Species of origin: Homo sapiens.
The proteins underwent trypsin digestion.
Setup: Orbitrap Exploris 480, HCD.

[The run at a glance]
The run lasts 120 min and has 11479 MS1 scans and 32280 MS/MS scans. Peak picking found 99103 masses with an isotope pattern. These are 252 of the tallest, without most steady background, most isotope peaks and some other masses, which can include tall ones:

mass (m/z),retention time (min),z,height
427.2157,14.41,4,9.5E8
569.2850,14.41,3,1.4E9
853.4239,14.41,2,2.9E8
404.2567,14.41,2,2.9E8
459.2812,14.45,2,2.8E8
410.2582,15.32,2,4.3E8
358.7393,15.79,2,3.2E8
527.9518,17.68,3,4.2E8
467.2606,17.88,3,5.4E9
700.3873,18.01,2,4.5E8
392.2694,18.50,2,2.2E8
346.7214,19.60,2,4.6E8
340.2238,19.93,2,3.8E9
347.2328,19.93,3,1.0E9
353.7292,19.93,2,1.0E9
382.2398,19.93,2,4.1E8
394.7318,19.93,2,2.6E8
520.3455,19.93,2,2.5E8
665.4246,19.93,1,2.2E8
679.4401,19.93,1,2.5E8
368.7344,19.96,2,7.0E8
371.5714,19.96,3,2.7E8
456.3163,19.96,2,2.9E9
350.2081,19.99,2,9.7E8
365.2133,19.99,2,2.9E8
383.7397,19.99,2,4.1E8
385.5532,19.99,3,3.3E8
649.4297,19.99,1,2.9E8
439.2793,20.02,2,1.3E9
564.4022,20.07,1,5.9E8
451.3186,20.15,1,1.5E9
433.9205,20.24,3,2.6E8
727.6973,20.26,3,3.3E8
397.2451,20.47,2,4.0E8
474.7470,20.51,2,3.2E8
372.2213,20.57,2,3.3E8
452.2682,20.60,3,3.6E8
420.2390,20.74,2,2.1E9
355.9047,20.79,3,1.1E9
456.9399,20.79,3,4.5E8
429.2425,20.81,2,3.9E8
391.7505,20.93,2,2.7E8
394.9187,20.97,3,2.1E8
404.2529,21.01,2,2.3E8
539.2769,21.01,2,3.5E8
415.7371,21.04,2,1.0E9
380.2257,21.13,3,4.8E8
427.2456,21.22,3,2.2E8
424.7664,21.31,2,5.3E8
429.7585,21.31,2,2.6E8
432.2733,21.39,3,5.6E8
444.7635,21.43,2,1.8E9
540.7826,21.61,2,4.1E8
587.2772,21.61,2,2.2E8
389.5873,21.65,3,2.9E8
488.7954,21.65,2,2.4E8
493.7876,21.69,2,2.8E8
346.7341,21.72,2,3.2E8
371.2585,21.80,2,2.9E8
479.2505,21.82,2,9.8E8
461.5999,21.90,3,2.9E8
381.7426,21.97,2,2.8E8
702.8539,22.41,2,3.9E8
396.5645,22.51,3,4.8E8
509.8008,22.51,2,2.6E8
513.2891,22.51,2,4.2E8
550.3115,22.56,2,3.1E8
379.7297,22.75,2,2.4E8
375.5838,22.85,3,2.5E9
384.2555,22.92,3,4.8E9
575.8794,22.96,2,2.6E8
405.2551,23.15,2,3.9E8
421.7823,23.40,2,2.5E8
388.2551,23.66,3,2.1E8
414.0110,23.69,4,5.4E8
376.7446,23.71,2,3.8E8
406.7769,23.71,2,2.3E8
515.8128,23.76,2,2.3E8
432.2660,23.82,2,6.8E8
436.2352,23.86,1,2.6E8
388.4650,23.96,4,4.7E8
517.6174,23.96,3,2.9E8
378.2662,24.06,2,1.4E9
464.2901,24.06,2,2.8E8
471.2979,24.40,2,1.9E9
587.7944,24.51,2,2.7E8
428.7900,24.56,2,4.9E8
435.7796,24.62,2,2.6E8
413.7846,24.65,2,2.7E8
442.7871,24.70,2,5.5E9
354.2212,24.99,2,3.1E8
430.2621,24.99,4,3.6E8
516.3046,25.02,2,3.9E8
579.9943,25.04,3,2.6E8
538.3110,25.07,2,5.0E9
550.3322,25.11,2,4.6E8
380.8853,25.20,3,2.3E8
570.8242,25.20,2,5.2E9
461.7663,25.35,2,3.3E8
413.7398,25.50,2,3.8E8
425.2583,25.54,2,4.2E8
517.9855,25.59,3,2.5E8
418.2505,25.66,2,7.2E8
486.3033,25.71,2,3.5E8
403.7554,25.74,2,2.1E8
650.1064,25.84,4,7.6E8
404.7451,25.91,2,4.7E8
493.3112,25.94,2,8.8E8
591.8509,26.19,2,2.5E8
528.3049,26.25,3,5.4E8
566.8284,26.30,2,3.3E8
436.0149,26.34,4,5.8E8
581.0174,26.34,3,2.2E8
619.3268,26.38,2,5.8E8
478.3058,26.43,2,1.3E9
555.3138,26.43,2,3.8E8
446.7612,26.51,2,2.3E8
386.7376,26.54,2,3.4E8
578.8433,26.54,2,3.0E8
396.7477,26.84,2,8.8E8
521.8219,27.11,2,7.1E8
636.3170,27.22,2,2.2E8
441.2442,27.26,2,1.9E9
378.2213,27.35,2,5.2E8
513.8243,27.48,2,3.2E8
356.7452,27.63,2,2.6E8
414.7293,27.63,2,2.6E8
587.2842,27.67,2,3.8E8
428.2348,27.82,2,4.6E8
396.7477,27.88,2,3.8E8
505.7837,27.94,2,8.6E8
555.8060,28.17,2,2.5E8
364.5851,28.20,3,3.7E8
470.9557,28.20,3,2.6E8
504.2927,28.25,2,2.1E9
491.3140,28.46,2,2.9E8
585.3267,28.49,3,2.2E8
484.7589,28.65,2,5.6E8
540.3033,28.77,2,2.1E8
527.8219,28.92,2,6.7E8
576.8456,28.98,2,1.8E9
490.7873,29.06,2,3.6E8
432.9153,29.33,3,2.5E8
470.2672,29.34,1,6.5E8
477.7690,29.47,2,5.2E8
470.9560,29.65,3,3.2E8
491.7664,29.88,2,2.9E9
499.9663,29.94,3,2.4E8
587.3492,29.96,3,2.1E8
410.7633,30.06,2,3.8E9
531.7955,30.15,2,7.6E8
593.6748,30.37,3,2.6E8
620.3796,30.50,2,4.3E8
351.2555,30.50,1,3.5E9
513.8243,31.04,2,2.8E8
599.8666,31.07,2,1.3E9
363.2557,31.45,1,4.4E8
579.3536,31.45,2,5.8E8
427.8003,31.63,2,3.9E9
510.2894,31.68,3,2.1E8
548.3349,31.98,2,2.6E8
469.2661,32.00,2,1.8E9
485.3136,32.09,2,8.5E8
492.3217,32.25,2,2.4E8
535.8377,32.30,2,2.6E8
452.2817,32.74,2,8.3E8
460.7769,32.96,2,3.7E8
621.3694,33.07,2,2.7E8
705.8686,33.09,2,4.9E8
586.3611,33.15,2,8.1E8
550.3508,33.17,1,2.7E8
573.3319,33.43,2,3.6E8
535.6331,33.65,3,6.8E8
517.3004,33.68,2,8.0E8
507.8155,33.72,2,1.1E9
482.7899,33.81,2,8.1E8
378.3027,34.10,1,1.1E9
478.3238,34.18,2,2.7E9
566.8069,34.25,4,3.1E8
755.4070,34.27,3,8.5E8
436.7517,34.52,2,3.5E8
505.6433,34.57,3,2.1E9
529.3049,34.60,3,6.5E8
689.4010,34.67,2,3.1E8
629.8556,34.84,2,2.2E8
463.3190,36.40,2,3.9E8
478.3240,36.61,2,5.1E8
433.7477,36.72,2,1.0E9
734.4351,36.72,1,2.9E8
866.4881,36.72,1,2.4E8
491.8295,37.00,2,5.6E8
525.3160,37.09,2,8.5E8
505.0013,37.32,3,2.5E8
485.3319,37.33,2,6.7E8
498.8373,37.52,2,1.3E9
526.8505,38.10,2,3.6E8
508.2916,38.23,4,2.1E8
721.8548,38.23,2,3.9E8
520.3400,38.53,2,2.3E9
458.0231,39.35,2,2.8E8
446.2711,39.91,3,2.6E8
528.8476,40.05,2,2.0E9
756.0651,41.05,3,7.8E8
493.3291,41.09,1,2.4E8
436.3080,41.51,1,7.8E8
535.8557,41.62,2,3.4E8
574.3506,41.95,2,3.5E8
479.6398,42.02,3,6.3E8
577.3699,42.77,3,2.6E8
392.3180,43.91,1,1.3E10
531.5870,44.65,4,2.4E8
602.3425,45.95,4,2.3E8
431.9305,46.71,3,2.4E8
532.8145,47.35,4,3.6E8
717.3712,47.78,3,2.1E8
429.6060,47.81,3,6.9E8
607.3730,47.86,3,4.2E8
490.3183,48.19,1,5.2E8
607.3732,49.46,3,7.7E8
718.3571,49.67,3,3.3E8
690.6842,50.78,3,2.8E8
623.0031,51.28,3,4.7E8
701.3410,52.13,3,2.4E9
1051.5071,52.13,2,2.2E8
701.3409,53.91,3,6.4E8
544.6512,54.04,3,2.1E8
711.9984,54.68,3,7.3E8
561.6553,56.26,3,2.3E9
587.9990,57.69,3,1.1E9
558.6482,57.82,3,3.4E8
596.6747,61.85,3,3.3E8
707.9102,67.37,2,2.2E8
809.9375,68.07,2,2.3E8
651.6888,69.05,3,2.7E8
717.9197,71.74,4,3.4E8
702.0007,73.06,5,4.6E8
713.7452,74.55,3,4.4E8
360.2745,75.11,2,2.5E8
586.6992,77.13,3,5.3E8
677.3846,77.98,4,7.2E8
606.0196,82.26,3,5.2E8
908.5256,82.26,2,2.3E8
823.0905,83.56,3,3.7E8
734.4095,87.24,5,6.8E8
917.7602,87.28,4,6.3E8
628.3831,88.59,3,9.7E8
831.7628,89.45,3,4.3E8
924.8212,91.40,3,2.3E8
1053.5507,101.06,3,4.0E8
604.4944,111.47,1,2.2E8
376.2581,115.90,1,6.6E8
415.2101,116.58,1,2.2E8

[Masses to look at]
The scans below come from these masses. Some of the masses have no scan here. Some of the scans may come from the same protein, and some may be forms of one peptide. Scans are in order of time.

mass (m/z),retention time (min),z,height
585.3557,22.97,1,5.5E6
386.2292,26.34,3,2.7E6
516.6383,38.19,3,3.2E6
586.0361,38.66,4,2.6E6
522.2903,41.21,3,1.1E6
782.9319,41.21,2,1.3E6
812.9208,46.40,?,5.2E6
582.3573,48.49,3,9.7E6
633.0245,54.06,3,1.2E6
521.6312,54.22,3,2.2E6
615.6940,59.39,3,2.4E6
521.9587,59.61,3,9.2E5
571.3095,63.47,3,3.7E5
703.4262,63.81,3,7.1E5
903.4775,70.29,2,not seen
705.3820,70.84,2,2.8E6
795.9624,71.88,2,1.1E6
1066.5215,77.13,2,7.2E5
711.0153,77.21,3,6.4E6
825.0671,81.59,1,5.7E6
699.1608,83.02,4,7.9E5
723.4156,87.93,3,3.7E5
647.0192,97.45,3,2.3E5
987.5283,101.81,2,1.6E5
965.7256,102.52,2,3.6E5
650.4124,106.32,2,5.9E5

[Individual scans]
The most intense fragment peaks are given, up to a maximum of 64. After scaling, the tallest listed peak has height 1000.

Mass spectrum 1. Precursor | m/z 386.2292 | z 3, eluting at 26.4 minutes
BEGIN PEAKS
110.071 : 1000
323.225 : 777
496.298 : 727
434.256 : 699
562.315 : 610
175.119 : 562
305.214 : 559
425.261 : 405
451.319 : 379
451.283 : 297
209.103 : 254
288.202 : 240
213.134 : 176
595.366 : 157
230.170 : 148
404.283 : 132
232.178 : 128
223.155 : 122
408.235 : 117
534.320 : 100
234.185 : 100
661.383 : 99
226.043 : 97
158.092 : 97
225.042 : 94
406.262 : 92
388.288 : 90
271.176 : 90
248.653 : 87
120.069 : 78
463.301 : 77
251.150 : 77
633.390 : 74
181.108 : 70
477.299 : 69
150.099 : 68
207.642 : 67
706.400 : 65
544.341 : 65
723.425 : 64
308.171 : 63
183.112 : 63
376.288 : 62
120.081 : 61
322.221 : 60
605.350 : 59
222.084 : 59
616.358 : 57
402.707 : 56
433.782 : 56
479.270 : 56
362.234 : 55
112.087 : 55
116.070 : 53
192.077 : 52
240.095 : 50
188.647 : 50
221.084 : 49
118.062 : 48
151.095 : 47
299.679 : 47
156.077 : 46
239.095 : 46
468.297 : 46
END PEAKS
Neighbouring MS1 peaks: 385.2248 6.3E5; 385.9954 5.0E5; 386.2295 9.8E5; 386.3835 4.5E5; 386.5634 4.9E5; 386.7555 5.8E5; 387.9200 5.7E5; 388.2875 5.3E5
Leading candidate: [TMTpro]-EQVAHIR [firm]
Source protein: Serine/threonine-protein kinase 38-like (STK38L, Q9Y2H1)
Explained peaks:
110.071 immonium H
112.087 immonium R-NH3
158.092 y1-NH3
175.119 y1
181.108 int AH-CO
209.103 int AH
213.134 y3++
223.155 int HI-CO
248.653 y4++
251.150 int HI
271.176 y2-NH3
288.202 y2
305.214 intact tag
308.171 int VAH
406.262 a1
408.235 y3-NH3
425.261 y3
434.256 b1
479.270 y4-NH3
496.298 y4
534.320 a2
562.315 b2
595.366 y5
633.390 a3
661.383 b3
706.400 y6-NH3
723.425 y6

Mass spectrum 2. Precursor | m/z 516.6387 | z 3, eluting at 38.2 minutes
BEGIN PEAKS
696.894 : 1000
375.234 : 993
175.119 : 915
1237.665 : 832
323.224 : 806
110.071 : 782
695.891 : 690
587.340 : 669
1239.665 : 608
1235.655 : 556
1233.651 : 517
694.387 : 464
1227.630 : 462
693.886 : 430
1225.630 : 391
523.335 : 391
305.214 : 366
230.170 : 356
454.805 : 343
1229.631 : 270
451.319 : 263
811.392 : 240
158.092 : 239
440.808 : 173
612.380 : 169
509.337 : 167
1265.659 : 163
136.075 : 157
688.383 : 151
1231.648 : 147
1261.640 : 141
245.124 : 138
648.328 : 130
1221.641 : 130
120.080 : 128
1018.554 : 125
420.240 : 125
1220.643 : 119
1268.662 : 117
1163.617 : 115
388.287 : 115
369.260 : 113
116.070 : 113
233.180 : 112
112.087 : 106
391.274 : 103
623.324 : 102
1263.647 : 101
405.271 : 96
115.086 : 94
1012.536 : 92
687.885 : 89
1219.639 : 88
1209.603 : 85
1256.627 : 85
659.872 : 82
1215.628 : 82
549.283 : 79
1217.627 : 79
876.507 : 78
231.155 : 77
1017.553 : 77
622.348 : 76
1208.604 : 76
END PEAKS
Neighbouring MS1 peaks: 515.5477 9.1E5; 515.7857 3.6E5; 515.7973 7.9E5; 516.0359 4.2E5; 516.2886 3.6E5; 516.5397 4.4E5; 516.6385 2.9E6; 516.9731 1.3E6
Leading candidate: [TMTpro]-K[TMTpro]YGTDLSR [firm]
Source protein: Sodium/potassium-transporting ATPase subunit alpha-1 (ATP1A1, P05023)
Explained peaks:
112.087 immonium R-NH3
136.075 immonium Y
158.092 y1-NH3
175.119 y1
245.124 y2-NH3
305.214 intact tag
369.260 b1++
375.234 y3
587.340 b5++
648.328 y6
811.392 y7

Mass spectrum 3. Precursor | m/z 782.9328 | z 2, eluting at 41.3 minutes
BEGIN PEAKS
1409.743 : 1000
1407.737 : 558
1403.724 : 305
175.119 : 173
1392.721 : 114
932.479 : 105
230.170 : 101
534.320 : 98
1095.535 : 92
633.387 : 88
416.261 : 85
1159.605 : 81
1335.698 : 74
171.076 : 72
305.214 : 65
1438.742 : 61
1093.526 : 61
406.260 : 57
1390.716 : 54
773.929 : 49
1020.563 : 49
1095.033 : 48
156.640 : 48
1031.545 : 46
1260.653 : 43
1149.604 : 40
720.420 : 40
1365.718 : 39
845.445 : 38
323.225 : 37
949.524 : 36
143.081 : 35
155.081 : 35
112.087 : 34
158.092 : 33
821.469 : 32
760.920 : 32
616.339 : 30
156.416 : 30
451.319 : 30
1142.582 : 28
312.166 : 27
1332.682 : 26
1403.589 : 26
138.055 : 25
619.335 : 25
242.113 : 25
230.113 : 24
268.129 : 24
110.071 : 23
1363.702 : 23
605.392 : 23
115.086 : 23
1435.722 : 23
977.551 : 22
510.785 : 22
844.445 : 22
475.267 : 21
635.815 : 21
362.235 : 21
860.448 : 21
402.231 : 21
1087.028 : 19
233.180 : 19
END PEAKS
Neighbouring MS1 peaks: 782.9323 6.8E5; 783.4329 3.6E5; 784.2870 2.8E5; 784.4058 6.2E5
Leading candidate: [TMTpro]-TQVSTQAEQLR [firm]
Source protein: Apolipoprotein A-IV (APOA4, P06727)
Explained peaks:
112.087 immonium R-NH3
158.092 y1-NH3
175.119 y1
305.214 intact tag
406.260 b1
416.261 y3
534.320 b2
605.392 a3
616.339 y5
633.387 b3
720.420 b4
773.929 parent-H2O++
821.469 b5
845.445 y7
932.479 y8
949.524 b6
1020.563 b7
1031.545 y9
1142.582 y10-NH3
1149.604 b8
1159.605 y10

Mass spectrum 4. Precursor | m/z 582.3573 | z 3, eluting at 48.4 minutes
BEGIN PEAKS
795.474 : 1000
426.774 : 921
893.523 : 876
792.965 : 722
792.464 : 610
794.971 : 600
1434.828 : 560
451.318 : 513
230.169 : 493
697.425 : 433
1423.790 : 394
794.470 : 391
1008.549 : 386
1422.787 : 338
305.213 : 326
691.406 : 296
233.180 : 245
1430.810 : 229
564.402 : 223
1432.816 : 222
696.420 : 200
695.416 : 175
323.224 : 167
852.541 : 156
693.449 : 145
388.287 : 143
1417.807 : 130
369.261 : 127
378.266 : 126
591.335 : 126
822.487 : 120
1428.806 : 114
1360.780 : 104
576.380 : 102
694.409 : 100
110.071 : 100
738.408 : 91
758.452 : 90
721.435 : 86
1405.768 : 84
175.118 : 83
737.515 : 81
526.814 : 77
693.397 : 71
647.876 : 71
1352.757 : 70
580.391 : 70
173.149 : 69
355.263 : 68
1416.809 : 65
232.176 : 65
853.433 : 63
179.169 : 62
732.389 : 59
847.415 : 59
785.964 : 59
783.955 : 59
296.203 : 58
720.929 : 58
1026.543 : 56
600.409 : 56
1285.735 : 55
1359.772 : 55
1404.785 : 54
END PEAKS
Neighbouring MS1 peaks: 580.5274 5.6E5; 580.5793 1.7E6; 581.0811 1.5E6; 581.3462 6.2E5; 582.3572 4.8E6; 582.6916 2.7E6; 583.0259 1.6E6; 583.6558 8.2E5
Leading candidate: [TMTpro]-K[TMTpro]N[Deamidated]AEELK[TMTpro] [firm]
Source protein: Apolipoprotein A-IV (APOA4, P06727)
Explained peaks:
305.213 intact tag
369.261 b1++
426.774 b2++
451.318 y1
526.814 b4++
564.402 y2
591.335 b5++
647.876 b6++
693.449 y3
737.515 b1
822.487 y4
852.541 b2
893.523 y5
1008.549 y6

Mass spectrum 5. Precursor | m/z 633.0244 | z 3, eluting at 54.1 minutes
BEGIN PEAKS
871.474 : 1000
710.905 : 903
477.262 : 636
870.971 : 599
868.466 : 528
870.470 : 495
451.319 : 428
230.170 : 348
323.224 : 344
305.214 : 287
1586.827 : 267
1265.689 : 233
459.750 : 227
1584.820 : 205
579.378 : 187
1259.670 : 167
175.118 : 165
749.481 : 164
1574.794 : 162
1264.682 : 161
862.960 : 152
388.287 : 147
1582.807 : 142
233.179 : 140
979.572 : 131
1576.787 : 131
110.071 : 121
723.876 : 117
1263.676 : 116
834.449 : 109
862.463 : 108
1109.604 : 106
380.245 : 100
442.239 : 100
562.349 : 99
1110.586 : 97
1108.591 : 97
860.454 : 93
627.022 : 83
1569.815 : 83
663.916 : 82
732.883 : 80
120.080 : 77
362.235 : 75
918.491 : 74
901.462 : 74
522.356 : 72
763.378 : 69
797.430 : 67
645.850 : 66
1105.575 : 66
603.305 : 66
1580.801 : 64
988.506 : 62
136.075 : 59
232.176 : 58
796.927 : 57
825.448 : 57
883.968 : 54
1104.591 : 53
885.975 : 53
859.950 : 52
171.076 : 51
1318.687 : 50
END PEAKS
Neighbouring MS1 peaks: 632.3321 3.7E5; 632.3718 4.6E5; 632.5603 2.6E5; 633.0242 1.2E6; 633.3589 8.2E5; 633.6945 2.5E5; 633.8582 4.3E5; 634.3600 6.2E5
Leading candidate: [TMTpro]-GN[Deamidated]LRGN[Deamidated]TEGLQK[TMTpro] [firm]
Source protein: Apolipoprotein A-IV (APOA4, P06727)
Explained peaks:
305.214 intact tag
362.235 b1
442.239 int N[Deamidated]LRG
451.319 y1
459.750 b6++
477.262 b2
562.349 a3
579.378 y2
603.305 b9++
627.022 parent-H2O+++
645.850 y9-NH3++
710.905 y10++
723.876 b11++
749.481 y4
901.462 b6-NH3
918.491 b6
979.572 y6
1318.687 b10

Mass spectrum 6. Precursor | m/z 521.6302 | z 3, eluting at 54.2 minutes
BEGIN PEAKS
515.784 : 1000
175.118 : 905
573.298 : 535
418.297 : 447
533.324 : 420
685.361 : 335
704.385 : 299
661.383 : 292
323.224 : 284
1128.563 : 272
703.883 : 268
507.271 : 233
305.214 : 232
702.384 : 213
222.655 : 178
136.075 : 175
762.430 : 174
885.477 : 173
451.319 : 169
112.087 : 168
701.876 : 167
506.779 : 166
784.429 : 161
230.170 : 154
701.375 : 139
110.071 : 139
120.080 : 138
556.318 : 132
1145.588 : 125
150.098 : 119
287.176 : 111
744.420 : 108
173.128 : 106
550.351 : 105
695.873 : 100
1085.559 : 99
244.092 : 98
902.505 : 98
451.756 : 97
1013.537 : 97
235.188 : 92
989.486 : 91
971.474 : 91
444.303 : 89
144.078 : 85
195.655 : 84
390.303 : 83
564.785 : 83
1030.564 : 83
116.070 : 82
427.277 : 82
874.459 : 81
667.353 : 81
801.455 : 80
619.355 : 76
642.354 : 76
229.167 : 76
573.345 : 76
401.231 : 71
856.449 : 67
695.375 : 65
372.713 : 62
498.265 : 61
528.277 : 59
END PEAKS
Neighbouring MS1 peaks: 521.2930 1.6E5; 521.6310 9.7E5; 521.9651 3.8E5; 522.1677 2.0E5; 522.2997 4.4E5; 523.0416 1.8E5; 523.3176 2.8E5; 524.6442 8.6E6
Leading candidate: [TMTpro]-IDQTVEELRR [firm]
Source protein: Apolipoprotein A-IV (APOA4, P06727)
Explained peaks:
112.087 immonium R-NH3
175.118 y1
222.655 y3++
244.092 int DQ
287.176 y4++
305.214 intact tag
390.303 a1
401.231 y6++
418.297 b1
427.277 y3-NH3
444.303 y3
451.756 y7++
506.779 y8-H2O++
507.271 y8-NH3++
515.784 y8++
528.277 int EELR
533.324 b2
556.318 y4-NH3
564.785 y9-NH3++
573.298 y9++
573.345 y4
661.383 b3
685.361 y5-NH3
702.384 y5
744.420 b4-H2O
762.430 b4
784.429 y6-NH3
801.455 y6
885.477 y7-NH3
902.505 y7
1013.537 y8-NH3
1030.564 y8
1128.563 y9-NH3
1145.588 y9

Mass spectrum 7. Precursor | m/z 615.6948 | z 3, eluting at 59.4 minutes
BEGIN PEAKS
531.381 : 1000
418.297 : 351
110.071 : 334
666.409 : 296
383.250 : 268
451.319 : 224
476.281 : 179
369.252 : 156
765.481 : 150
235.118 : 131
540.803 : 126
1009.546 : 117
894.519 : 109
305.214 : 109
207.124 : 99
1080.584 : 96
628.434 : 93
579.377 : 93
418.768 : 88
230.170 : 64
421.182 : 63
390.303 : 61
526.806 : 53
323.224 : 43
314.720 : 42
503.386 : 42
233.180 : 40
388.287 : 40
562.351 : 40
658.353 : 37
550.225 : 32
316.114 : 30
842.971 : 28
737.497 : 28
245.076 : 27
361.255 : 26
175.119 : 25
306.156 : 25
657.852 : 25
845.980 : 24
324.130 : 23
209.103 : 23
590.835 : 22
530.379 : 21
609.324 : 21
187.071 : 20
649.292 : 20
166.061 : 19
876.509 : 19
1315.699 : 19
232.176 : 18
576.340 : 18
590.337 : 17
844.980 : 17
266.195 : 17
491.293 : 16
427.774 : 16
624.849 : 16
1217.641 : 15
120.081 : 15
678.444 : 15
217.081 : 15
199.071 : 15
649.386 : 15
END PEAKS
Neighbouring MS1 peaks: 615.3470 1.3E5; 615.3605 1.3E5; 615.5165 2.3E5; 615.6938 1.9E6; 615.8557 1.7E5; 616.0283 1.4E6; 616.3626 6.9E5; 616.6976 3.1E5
Leading candidate: [TMTpro]-LLPHAN[Deamidated]EVSQK[TMTpro] [firm]
Source protein: Apolipoprotein A-IV (APOA4, P06727)
Explained peaks:
110.071 immonium H
187.071 int AN[Deamidated]
207.124 int PH-CO
209.103 int HA
217.081 int N[Deamidated]E-CO
235.118 int PH
245.076 int N[Deamidated]E
305.214 intact tag
306.156 int PHA
316.114 int AN[Deamidated]E
324.130 int HAN[Deamidated]
383.250 b4++
390.303 a1
418.297 b1
418.768 b5++
421.182 int PHAN[Deamidated]
451.319 y1
476.281 b6++
503.386 a2
531.381 b2
540.803 b7++
550.225 int PHAN[Deamidated]E
562.351 y2-NH3
579.377 y2
590.337 b8++
590.835 b8++ isotope
609.324 y8++
624.849 b9-H2O++
628.434 b3
649.292 int PHAN[Deamidated]EV
649.386 y3-NH3
657.852 y9++
658.353 y9++ isotope
666.409 y3
876.509 y5-H2O
894.519 y5
1009.546 y6
1217.641 y8

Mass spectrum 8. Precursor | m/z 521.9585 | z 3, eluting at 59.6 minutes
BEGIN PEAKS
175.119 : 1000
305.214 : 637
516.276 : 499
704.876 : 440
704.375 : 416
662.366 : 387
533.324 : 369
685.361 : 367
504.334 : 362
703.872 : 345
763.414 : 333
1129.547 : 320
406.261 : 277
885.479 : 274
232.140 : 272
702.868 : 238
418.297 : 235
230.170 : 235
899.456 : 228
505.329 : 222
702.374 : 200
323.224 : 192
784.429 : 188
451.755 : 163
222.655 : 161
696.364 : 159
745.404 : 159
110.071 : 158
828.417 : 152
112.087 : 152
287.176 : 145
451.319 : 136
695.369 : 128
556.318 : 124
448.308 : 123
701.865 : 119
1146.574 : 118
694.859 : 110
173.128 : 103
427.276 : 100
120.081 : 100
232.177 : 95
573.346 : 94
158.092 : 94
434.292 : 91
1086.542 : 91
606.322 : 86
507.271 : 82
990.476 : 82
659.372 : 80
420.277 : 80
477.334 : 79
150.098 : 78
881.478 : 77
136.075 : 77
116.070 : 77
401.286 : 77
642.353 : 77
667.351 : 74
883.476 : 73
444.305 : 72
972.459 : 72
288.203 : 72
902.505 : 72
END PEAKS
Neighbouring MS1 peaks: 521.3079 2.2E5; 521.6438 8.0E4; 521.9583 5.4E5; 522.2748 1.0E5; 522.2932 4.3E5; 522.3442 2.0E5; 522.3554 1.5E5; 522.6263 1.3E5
Against scan 6, this peptide measures about 0.98 Da heavier. The peaks in common include scan 6's b2, y1, y3, y3++, y4, y4++, y7 and y7++. Shifted by that mass, divided by the ion's charge: scan 6's b3 to 662.366, b4 to 763.414, y8++ to 516.276, y9 to 1146.574.
Leading candidate: [TMTpro]-IDQ[Deamidated]TVEELRR [firm]
Source protein: Apolipoprotein A-IV (APOA4, P06727)
Explained peaks:
112.087 immonium R-NH3
158.092 y1-NH3
175.119 y1
222.655 y3++
287.176 y4++
305.214 intact tag
418.297 b1
427.276 y3-NH3
444.305 y3
451.755 y7++
505.329 a2
507.271 y8-H2O++
516.276 y8++
533.324 b2
556.318 y4-NH3
573.346 y4
662.366 b3
685.361 y5-NH3
745.404 b4-H2O
763.414 b4
784.429 y6-NH3
885.479 y7-NH3
902.505 y7
1129.547 y9-NH3
1146.574 y9

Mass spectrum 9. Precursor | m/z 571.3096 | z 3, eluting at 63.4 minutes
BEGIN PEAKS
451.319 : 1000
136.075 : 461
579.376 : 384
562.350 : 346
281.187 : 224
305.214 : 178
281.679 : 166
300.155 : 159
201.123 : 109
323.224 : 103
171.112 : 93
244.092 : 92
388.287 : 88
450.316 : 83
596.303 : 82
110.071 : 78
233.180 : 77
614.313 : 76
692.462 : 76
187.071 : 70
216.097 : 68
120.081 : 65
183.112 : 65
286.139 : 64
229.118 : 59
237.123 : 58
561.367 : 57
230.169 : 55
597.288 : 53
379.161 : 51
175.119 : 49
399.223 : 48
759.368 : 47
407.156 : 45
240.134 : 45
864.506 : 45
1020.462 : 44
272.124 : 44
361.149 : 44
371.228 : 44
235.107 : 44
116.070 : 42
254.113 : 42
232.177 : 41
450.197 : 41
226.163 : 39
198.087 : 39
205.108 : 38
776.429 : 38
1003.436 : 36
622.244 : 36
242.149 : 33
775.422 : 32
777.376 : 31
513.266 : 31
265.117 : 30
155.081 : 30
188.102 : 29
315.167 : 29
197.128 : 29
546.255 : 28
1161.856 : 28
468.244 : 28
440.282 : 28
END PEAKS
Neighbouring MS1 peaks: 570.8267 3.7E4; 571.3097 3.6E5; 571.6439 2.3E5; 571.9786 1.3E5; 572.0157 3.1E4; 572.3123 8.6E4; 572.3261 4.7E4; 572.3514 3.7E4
Leading candidate: LGEVNTYAGDLQK[TMTpro] [firm]
Source protein: Apolipoprotein A-IV (APOA4, P06727)
Explained peaks:
136.075 immonium Y
171.112 b2
187.071 int GE
188.102 int NT-CO
198.087 int NT-H2O
201.123 int EV-CO
216.097 int NT
226.163 y1++
229.118 int EV
235.107 int YA
237.123 int TY-CO
242.149 int LQ
244.092 int AGD
265.117 int TY
281.679 y2-NH3++
286.139 int GEV
300.155 b3
305.214 intact tag
315.167 int VNT
361.149 int NTY-H2O
371.228 a4
379.161 int NTY
399.223 b4
407.156 int YAGD
450.197 int NTYA
451.319 y1
513.266 b5
561.367 y2-H2O
562.350 y2-NH3
579.376 y2
596.303 b6-H2O
597.288 b6-NH3
614.313 b6
692.462 y3
759.368 b7-H2O
777.376 b7
864.506 y5
1003.436 b10-NH3
1020.462 b10

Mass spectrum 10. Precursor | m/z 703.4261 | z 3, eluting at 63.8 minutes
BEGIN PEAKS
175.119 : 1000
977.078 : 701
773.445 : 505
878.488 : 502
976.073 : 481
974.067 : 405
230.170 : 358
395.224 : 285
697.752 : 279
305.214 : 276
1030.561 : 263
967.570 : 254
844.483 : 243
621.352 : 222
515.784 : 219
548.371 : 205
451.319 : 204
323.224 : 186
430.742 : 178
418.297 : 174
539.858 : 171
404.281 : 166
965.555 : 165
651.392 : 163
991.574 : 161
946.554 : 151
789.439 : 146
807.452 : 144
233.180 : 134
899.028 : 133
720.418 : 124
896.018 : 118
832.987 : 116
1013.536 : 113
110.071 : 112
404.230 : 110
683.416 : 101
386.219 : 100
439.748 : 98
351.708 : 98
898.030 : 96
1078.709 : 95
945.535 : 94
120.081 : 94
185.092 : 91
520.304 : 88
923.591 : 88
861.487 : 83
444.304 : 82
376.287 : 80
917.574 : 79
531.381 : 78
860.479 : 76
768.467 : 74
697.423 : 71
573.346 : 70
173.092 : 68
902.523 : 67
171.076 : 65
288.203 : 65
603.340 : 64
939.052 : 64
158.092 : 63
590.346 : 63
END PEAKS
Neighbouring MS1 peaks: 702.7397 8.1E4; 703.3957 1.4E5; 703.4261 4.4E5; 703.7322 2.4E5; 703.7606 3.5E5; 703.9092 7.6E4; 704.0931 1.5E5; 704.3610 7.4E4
Leading candidate: unknown

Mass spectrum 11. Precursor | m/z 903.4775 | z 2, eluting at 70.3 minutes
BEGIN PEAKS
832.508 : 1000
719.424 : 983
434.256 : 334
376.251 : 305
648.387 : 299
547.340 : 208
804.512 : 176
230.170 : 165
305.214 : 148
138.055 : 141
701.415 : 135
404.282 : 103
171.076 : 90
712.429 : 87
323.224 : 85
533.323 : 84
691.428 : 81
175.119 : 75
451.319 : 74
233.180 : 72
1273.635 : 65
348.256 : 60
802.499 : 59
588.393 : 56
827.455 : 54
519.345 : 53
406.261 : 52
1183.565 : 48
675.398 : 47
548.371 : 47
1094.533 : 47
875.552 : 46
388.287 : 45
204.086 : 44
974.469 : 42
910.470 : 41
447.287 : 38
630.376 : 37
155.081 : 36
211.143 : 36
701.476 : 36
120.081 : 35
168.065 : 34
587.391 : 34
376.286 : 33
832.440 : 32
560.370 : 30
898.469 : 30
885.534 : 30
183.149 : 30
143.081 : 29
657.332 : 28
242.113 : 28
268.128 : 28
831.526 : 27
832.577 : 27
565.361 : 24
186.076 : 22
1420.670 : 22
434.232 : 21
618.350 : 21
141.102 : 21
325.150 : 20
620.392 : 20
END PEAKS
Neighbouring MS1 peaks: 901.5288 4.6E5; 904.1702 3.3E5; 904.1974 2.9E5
Leading candidate: [TMTpro]-VEPYGEN[Deamidated]FNK[TMTpro] [good]
Source protein: Apolipoprotein A-IV (APOA4, P06727)
Explained peaks:
120.081 immonium F
305.214 intact tag
376.286 a1
404.282 b1
451.319 y1
533.323 b2
565.361 y2
630.376 b3
712.429 y3
827.455 y4
1094.533 b7
1273.635 y8

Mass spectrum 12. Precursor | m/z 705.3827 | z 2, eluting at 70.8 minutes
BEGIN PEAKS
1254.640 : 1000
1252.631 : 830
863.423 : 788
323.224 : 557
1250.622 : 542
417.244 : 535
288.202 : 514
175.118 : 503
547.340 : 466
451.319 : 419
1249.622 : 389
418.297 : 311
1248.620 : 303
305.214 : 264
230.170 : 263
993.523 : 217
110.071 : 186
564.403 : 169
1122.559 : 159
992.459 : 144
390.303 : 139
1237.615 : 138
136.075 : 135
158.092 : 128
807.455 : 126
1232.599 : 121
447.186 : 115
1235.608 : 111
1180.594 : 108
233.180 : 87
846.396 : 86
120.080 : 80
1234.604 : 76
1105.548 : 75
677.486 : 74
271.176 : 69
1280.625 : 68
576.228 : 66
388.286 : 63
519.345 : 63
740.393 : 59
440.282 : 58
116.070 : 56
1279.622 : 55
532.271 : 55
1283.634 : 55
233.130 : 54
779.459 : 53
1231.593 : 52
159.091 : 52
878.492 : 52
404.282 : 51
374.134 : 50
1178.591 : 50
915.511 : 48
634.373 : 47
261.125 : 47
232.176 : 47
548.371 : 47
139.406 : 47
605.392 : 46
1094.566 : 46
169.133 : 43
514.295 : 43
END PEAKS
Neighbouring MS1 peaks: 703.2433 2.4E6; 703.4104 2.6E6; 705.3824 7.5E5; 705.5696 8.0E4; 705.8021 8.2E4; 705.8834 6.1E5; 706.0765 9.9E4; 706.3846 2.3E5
Leading candidate: [TMTpro]-LEPYADQ[Deamidated]LR [firm]
Source protein: Apolipoprotein A-IV (APOA4, P06727)
Explained peaks:
136.075 immonium Y
158.092 y1-NH3
175.118 y1
271.176 y2-NH3
288.202 y2
305.214 intact tag
390.303 a1
417.244 y3
418.297 b1
447.186 int PYAD
519.345 a2
532.271 y4
547.340 b2
576.228 int PYADQ[Deamidated]
779.459 a4
807.455 b4
846.396 y7-NH3
863.423 y7
878.492 b5
992.459 y8
993.523 b6
1094.566 a7
1122.559 b7

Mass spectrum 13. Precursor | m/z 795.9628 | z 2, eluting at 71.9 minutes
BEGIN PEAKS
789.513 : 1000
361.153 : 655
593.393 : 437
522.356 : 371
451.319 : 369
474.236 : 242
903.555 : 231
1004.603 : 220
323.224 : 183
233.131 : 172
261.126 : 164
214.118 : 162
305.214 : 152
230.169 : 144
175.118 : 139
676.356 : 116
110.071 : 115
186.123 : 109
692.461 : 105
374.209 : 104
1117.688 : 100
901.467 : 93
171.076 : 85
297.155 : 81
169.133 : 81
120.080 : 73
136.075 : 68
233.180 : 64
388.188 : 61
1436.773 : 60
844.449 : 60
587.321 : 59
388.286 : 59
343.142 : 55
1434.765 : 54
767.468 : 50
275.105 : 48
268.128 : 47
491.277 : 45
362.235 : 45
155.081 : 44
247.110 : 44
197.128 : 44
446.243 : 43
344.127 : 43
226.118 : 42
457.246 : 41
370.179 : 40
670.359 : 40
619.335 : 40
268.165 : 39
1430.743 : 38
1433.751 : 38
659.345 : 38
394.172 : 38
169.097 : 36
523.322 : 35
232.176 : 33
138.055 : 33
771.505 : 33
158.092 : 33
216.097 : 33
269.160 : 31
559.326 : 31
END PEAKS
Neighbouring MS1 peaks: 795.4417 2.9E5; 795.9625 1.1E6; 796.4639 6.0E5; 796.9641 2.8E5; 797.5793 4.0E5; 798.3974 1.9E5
Leading candidate: NVM[Oxidation]ILTNPVAAK[TMTpro] [firm]
Source protein: Testin (TES, Q9UGI8)
Explained peaks:
169.133 int PV-CO
186.123 a2
197.128 int PV
214.118 b2
216.097 int TN
233.131 int M[Oxidation]I-CO
247.110 int VM[Oxidation]
261.126 int M[Oxidation]I
268.165 int PVA
297.155 b3-CH4SO
305.214 intact tag
343.142 b3-H2O
344.127 b3-NH3
361.153 b3
374.209 int M[Oxidation]IL
446.243 a4
451.319 y1
474.236 b4
522.356 y2
523.322 b5-CH4SO
559.326 a5
587.321 b5
593.393 y3
670.359 b6-H2O
692.461 y4
789.513 y5
903.555 y6
1004.603 y7
1117.688 y8

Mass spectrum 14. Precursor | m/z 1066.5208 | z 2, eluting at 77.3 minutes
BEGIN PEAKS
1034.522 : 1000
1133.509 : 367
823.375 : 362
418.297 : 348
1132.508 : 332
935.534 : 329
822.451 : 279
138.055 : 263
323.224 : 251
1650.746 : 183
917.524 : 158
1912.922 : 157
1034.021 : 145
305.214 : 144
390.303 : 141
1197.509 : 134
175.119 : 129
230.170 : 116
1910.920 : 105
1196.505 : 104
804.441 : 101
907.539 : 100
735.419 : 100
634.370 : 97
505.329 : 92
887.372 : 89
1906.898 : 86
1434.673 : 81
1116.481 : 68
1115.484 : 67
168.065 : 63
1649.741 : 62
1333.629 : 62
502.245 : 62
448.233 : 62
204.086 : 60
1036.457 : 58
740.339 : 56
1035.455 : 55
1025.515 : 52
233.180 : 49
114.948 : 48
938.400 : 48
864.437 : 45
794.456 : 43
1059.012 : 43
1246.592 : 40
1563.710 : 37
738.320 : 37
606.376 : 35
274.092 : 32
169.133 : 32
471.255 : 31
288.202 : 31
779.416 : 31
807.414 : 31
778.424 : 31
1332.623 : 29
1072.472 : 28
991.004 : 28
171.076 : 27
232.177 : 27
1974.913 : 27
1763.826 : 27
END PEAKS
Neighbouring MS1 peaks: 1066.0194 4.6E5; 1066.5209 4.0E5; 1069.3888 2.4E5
Leading candidate: [TMTpro]-ISETSLPPDM[Oxidation]YEC[Carbamidomethyl]LR picked at isotope +1 [firm]
Source protein: Lumican (LUM, P51884)
Explained peaks:
175.119 y1
288.202 y2
305.214 intact tag
390.303 a1
418.297 b1
448.233 y3
505.329 b2
606.376 a3
634.370 b3
735.419 b4
740.339 y5
794.456 a5
804.441 b5-H2O
822.451 b5
823.375 y6-CH4SO
887.372 y6
907.539 a6
917.524 b6-H2O
935.534 b6
938.400 y7-CH4SO
1034.021 parent-CH4SO++
1034.522 parent-CH4SO++ isotope
1035.455 y8-CH4SO
1036.457 y8-CH4SO isotope
1132.508 y9-CH4SO
1133.509 y9-CH4SO isotope
1196.505 y9
1197.509 y9 isotope
1332.623 y11-CH4SO
1333.629 y11-CH4SO isotope
1649.741 y14-CH4SO
1650.746 y14-CH4SO isotope

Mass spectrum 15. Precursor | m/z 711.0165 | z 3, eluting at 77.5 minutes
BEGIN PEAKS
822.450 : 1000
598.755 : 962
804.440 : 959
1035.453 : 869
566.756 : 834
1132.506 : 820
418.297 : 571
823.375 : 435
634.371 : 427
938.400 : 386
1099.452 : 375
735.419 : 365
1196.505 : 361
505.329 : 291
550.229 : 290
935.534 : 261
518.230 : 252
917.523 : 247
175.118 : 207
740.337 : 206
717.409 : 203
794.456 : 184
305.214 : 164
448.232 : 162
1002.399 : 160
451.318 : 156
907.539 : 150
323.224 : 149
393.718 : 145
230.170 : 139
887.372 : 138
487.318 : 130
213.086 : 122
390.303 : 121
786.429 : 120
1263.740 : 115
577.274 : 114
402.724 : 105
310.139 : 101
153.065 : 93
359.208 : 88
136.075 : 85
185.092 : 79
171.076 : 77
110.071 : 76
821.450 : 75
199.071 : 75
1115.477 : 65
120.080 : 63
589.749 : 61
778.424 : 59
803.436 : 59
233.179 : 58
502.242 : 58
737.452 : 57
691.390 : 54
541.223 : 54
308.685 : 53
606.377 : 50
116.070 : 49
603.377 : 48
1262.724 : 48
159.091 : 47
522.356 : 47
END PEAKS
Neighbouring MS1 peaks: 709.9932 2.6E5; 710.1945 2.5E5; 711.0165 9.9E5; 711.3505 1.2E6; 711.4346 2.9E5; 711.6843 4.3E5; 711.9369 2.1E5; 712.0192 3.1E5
Leading candidate: [TMTpro]-ISETSLPPDM[Oxidation]YEC[Carbamidomethyl]LR [firm]
Source protein: Lumican (LUM, P51884)
Explained peaks:
136.075 immonium Y
175.118 y1
185.092 int PD-CO
213.086 int PD
305.214 intact tag
310.139 int PPD
390.303 a1
418.297 b1
448.232 y3
487.318 b2-H2O
505.329 b2
518.230 y8-CH4SO++
541.223 y8-H2O++
550.229 y8++
566.756 y9-CH4SO++
577.274 y4
589.749 y9-H2O++
598.755 y9++
606.377 a3
634.371 b3
717.409 b4-H2O
735.419 b4
740.337 y5
794.456 a5
804.440 b5-H2O
822.450 b5
823.375 y6-CH4SO
887.372 y6
907.539 a6
917.523 b6-H2O
935.534 b6
938.400 y7-CH4SO
1002.399 y7
1035.453 y8-CH4SO
1099.452 y8
1132.506 y9-CH4SO
1196.505 y9

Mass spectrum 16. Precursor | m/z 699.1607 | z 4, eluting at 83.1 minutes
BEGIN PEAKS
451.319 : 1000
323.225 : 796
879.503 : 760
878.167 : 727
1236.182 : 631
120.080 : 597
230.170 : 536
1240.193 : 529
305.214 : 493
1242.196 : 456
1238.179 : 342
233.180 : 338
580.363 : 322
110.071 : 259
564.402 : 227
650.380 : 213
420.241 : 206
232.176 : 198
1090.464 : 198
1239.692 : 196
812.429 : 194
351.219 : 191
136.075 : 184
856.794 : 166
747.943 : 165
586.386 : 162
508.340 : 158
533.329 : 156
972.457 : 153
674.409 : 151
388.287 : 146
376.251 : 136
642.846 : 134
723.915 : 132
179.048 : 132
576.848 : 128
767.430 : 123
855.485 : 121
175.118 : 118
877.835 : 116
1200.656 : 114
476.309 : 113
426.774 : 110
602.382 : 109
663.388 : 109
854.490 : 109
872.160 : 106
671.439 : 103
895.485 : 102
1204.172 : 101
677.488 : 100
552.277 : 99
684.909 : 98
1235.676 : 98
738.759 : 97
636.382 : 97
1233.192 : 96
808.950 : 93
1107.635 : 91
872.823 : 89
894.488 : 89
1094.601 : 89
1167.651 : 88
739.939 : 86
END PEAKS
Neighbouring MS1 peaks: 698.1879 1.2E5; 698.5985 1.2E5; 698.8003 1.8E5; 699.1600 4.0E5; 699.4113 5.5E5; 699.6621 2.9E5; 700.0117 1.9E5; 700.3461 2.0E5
Leading candidate: [TMTpro]-DK[TMTpro]VNSFFSTFK[TMTpro]EK[TMTpro] [firm]
Source protein: Apolipoprotein A-IV (APOA4, P06727)
Explained peaks:
120.080 immonium F
305.214 intact tag
420.241 b1
426.774 b2++
451.319 y1
476.309 b3++
533.329 b4++
576.848 b5++
580.363 y2
650.380 b6++
674.409 y6++
723.915 b7++
738.759 b11+++
747.943 y7++
767.430 b8++
808.950 b9-H2O++
1107.635 b11++

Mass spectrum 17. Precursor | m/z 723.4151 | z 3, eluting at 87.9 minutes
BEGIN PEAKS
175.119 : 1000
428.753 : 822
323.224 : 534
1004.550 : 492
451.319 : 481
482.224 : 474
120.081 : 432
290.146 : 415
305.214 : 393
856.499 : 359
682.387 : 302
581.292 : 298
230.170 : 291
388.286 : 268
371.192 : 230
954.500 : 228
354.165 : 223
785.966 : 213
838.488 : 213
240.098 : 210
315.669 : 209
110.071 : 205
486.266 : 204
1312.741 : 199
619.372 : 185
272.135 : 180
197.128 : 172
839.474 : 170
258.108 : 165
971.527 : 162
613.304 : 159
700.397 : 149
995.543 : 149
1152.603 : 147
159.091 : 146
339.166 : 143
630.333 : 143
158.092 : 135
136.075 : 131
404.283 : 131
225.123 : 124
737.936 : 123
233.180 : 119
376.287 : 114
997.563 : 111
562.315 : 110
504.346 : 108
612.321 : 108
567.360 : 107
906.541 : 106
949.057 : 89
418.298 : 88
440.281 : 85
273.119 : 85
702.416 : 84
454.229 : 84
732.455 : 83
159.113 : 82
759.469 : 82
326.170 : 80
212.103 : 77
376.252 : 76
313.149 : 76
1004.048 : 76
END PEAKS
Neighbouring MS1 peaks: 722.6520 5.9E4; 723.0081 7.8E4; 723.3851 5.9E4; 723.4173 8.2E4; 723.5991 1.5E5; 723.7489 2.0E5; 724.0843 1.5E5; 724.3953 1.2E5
Leading candidate: [TMTpro]-M[Oxidation]ELK[TMTpro]ADQ[Deamidated]LYK[TMTpro] [fair]
Source protein: Pyruvate dehydrogenase E1 component subunit alpha, somatic form, mitochondrial (PDHA1, P08559) (or a close relative), if the peptide is right
Explained peaks:
136.075 immonium Y
305.214 intact tag
428.753 y4++
451.319 y1
486.266 y5++
581.292 b2
619.372 int K[TMTpro]AD
732.455 int LK[TMTpro]AD
737.936 y7++
785.966 y8-NH3++
838.488 y4-H2O
839.474 y4-NH3
856.499 y4
954.500 y5-NH3
971.527 y5
1312.741 b6

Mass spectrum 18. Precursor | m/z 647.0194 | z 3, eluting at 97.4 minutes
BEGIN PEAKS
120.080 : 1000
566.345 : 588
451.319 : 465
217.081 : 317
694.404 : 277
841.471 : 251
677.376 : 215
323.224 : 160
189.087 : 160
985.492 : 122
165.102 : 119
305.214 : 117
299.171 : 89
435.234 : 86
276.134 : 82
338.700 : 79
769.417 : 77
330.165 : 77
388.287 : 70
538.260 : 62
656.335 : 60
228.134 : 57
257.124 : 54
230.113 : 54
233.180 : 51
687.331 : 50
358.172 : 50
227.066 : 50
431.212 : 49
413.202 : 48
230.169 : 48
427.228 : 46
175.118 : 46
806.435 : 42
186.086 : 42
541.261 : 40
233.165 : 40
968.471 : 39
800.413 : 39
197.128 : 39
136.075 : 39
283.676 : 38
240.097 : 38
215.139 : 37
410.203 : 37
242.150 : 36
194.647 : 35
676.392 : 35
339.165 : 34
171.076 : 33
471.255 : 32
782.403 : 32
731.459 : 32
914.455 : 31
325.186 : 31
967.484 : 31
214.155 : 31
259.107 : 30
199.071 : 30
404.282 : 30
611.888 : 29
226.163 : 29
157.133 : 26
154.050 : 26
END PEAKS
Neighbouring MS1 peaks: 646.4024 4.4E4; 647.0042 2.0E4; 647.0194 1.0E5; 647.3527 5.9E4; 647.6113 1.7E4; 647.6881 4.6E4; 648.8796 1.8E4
Leading candidate: SELTQQLNALFQDK[TMTpro] [firm]
Source protein: Apolipoprotein A-IV (APOA4, P06727)
Explained peaks:
120.080 immonium F
186.086 int NA
189.087 a2
197.128 int LT-H2O
199.071 b2-H2O
214.155 int QL-CO
215.139 int LT
217.081 b2
226.163 y1++
228.134 int LN
230.113 int TQ
242.150 int QL
257.124 int QQ
276.134 int FQ
283.676 y2++
299.171 int LNA
305.214 intact tag
330.165 b3
338.700 y3-H2O++
358.172 int TQQ
413.202 b4-H2O
427.228 int QLNA
431.212 b4
451.319 y1
471.255 int LTQQ
541.261 b5-H2O
566.345 y2
676.392 y3-H2O
677.376 y3-NH3
687.331 b6
694.404 y3
782.403 b7-H2O
800.413 b7
841.471 y4
914.455 b8
967.484 b9-H2O
968.471 b9-NH3
985.492 b9

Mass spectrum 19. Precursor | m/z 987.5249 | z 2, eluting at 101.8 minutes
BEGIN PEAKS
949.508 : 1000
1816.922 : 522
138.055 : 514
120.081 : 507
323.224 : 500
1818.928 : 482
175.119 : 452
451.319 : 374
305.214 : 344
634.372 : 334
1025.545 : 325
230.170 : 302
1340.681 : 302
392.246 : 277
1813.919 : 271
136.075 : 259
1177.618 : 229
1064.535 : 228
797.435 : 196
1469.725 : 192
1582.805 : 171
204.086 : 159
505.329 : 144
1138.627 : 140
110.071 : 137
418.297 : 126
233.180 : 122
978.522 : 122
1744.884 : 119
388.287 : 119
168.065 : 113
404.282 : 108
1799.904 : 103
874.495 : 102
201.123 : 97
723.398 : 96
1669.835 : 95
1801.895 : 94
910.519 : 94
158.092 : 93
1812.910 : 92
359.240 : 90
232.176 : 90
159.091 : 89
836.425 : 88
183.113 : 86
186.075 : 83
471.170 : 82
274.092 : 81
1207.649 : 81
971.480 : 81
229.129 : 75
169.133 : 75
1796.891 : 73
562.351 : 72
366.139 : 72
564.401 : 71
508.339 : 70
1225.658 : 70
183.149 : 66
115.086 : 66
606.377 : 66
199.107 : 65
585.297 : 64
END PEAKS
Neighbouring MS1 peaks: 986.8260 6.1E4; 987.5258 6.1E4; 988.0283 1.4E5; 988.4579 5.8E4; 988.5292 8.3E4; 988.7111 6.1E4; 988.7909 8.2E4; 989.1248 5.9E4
Leading candidate: [TMTpro]-SLEYLDLSFNQ[Deamidated]IAR [fair]; else [TMTpro]-SLEYLDLSFN[Deamidated]QIAR [speculative]
Source protein: Lumican (LUM, P51884)
Explained peaks for the first candidate:
120.081 immonium F
136.075 immonium Y
158.092 y1-NH3
175.119 y1
183.113 int LS-H2O
201.123 int LS
229.129 y2-NH3
305.214 intact tag
359.240 y3
392.246 b1
505.329 b2
585.297 y5-NH3
606.377 a3
634.372 b3
797.435 b4
836.425 y7
910.519 b5
949.508 y8
978.522 parent-H2O++
1025.545 b6
1064.535 y9
1138.627 b7
1177.618 y10
1207.649 b8-H2O
1225.658 b8
1340.681 y11
1469.725 y12
1582.805 y13

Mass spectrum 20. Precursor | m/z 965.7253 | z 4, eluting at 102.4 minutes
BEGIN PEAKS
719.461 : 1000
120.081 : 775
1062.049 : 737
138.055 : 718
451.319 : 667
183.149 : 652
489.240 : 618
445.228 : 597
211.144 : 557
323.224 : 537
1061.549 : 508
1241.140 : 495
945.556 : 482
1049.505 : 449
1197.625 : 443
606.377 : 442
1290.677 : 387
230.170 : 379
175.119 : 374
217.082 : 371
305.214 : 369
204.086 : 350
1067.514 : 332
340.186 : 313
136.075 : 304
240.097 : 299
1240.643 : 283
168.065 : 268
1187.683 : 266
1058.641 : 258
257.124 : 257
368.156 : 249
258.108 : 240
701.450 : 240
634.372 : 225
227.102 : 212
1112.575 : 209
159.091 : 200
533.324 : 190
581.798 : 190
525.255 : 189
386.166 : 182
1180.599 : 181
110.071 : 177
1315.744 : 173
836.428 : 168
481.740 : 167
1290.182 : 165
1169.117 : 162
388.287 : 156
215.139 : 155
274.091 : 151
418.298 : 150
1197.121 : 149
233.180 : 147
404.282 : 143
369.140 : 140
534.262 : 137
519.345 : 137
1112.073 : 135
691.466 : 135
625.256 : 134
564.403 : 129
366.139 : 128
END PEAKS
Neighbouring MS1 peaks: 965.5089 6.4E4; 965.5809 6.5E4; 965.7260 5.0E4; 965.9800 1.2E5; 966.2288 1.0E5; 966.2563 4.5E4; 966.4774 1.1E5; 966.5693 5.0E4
Leading candidate: [TMTpro]-TLSLPELEQQQEQ[Deamidated]QQEQQQEQVQM[Oxidation]LAPLES picked at isotope +1 [tentative]; else [TMTpro]-TLSLPELEQQQ[Deamidated]EQQQEQQQEQVQM[Oxidation]LAPLES picked at isotope +1 [tentative]
Source protein: Apolipoprotein A-IV (APOA4, P06727)
Explained peaks for the first candidate:
217.082 y2-H2O
305.214 intact tag
445.228 y4
519.345 b2
606.377 b3
691.466 a4
701.450 b4-H2O
719.461 b4
945.556 b6
1058.641 b7
1187.683 b8
1315.744 b9

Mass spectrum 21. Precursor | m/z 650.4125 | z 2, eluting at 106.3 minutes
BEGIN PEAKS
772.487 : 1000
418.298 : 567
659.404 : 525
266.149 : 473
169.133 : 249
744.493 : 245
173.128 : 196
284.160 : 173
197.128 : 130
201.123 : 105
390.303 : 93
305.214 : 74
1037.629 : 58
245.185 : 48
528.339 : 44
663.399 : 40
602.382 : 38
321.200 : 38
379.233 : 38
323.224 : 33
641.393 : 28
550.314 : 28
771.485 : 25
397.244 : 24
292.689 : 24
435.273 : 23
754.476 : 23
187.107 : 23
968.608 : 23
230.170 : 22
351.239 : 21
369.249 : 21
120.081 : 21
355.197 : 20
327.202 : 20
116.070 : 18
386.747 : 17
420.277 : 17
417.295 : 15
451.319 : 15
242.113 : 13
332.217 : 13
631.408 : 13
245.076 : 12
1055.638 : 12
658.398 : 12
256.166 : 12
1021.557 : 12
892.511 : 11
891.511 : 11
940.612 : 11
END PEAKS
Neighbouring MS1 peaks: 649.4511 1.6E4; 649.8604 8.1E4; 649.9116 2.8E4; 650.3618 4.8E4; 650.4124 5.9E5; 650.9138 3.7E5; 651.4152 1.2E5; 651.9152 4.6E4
Leading candidate: [TMTpro]-LPSGLPVSLL [firm]
Source protein: Lumican (LUM, P51884)
Explained peaks:
169.133 int PV-CO
173.128 int SL-CO
187.107 int VS
197.128 int PV
201.123 int SL
242.113 int PSG
245.185 y2
266.149 int PVS-H2O
284.160 int PVS
305.214 intact tag
332.217 y3
355.197 int PSGL
390.303 a1
397.244 int LPVS
418.298 b1
528.339 y5
602.382 b3
631.408 a4
641.393 b4-H2O
659.404 b4
744.493 a5
754.476 b5-H2O
772.487 b5
940.612 a7
968.608 b7
1037.629 b8-H2O
1055.638 b8

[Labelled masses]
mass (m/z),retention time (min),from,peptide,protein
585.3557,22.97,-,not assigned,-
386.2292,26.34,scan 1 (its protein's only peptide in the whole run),[TMTpro]-EQVAHIR,STK38L (rests on one peptide)
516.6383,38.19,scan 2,[TMTpro]-K[TMTpro]YGTDLSR,ATP1A1
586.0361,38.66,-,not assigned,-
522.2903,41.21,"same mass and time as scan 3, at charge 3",[TMTpro]-TQVSTQAEQLR,APOA4
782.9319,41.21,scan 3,[TMTpro]-TQVSTQAEQLR,APOA4
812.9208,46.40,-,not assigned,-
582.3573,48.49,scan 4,[TMTpro]-K[TMTpro]N[Deamidated]AEELK[TMTpro],APOA4
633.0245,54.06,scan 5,[TMTpro]-GN[Deamidated]LRGN[Deamidated]TEGLQK[TMTpro],APOA4
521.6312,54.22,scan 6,[TMTpro]-IDQTVEELRR,APOA4
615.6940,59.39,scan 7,[TMTpro]-LLPHAN[Deamidated]EVSQK[TMTpro],APOA4
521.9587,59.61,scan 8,[TMTpro]-IDQ[Deamidated]TVEELRR,APOA4
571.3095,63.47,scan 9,LGEVNTYAGDLQK[TMTpro],APOA4
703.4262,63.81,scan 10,not assigned,-
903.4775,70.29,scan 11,[TMTpro]-VEPYGEN[Deamidated]FNK[TMTpro],APOA4
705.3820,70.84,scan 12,[TMTpro]-LEPYADQ[Deamidated]LR,APOA4
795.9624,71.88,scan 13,NVM[Oxidation]ILTNPVAAK[TMTpro],TES
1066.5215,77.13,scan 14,[TMTpro]-ISETSLPPDM[Oxidation]YEC[Carbamidomethyl]LR picked at isotope +1,LUM
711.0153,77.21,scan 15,[TMTpro]-ISETSLPPDM[Oxidation]YEC[Carbamidomethyl]LR,LUM
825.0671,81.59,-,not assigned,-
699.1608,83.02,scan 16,[TMTpro]-DK[TMTpro]VNSFFSTFK[TMTpro]EK[TMTpro],APOA4
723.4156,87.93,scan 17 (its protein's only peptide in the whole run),[TMTpro]-M[Oxidation]ELK[TMTpro]ADQ[Deamidated]LYK[TMTpro] (uncertain),"PDHA1 (or a close relative), if the peptide is right (rests on one peptide)"
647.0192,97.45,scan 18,SELTQQLNALFQDK[TMTpro],APOA4
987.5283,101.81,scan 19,[TMTpro]-SLEYLDLSFNQ[Deamidated]IAR (site uncertain),LUM
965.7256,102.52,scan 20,[TMTpro]-TLSLPELEQQQEQ[Deamidated]QQEQQQEQVQM[Oxidation]LAPLES picked at isotope +1 (uncertain),APOA4
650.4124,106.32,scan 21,[TMTpro]-LPSGLPVSLL,LUM

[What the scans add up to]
- Scans 3, 4, 5, 6, 7, 8, 9, 11, 12, 16, 18 and 20: 11 peptides of Apolipoprotein A-IV (APOA4, P06727). These scans cover residues 52-78, 113-123, 135-154, 212-221, 247-253, 276-287, 307-316, 349-361 and 367-396 of its 396 residues.
- Scans 14, 15, 19 and 21: 3 peptides of Lumican (LUM, P51884). These scans cover residues 185-208 and 316-330 of its 338 residues.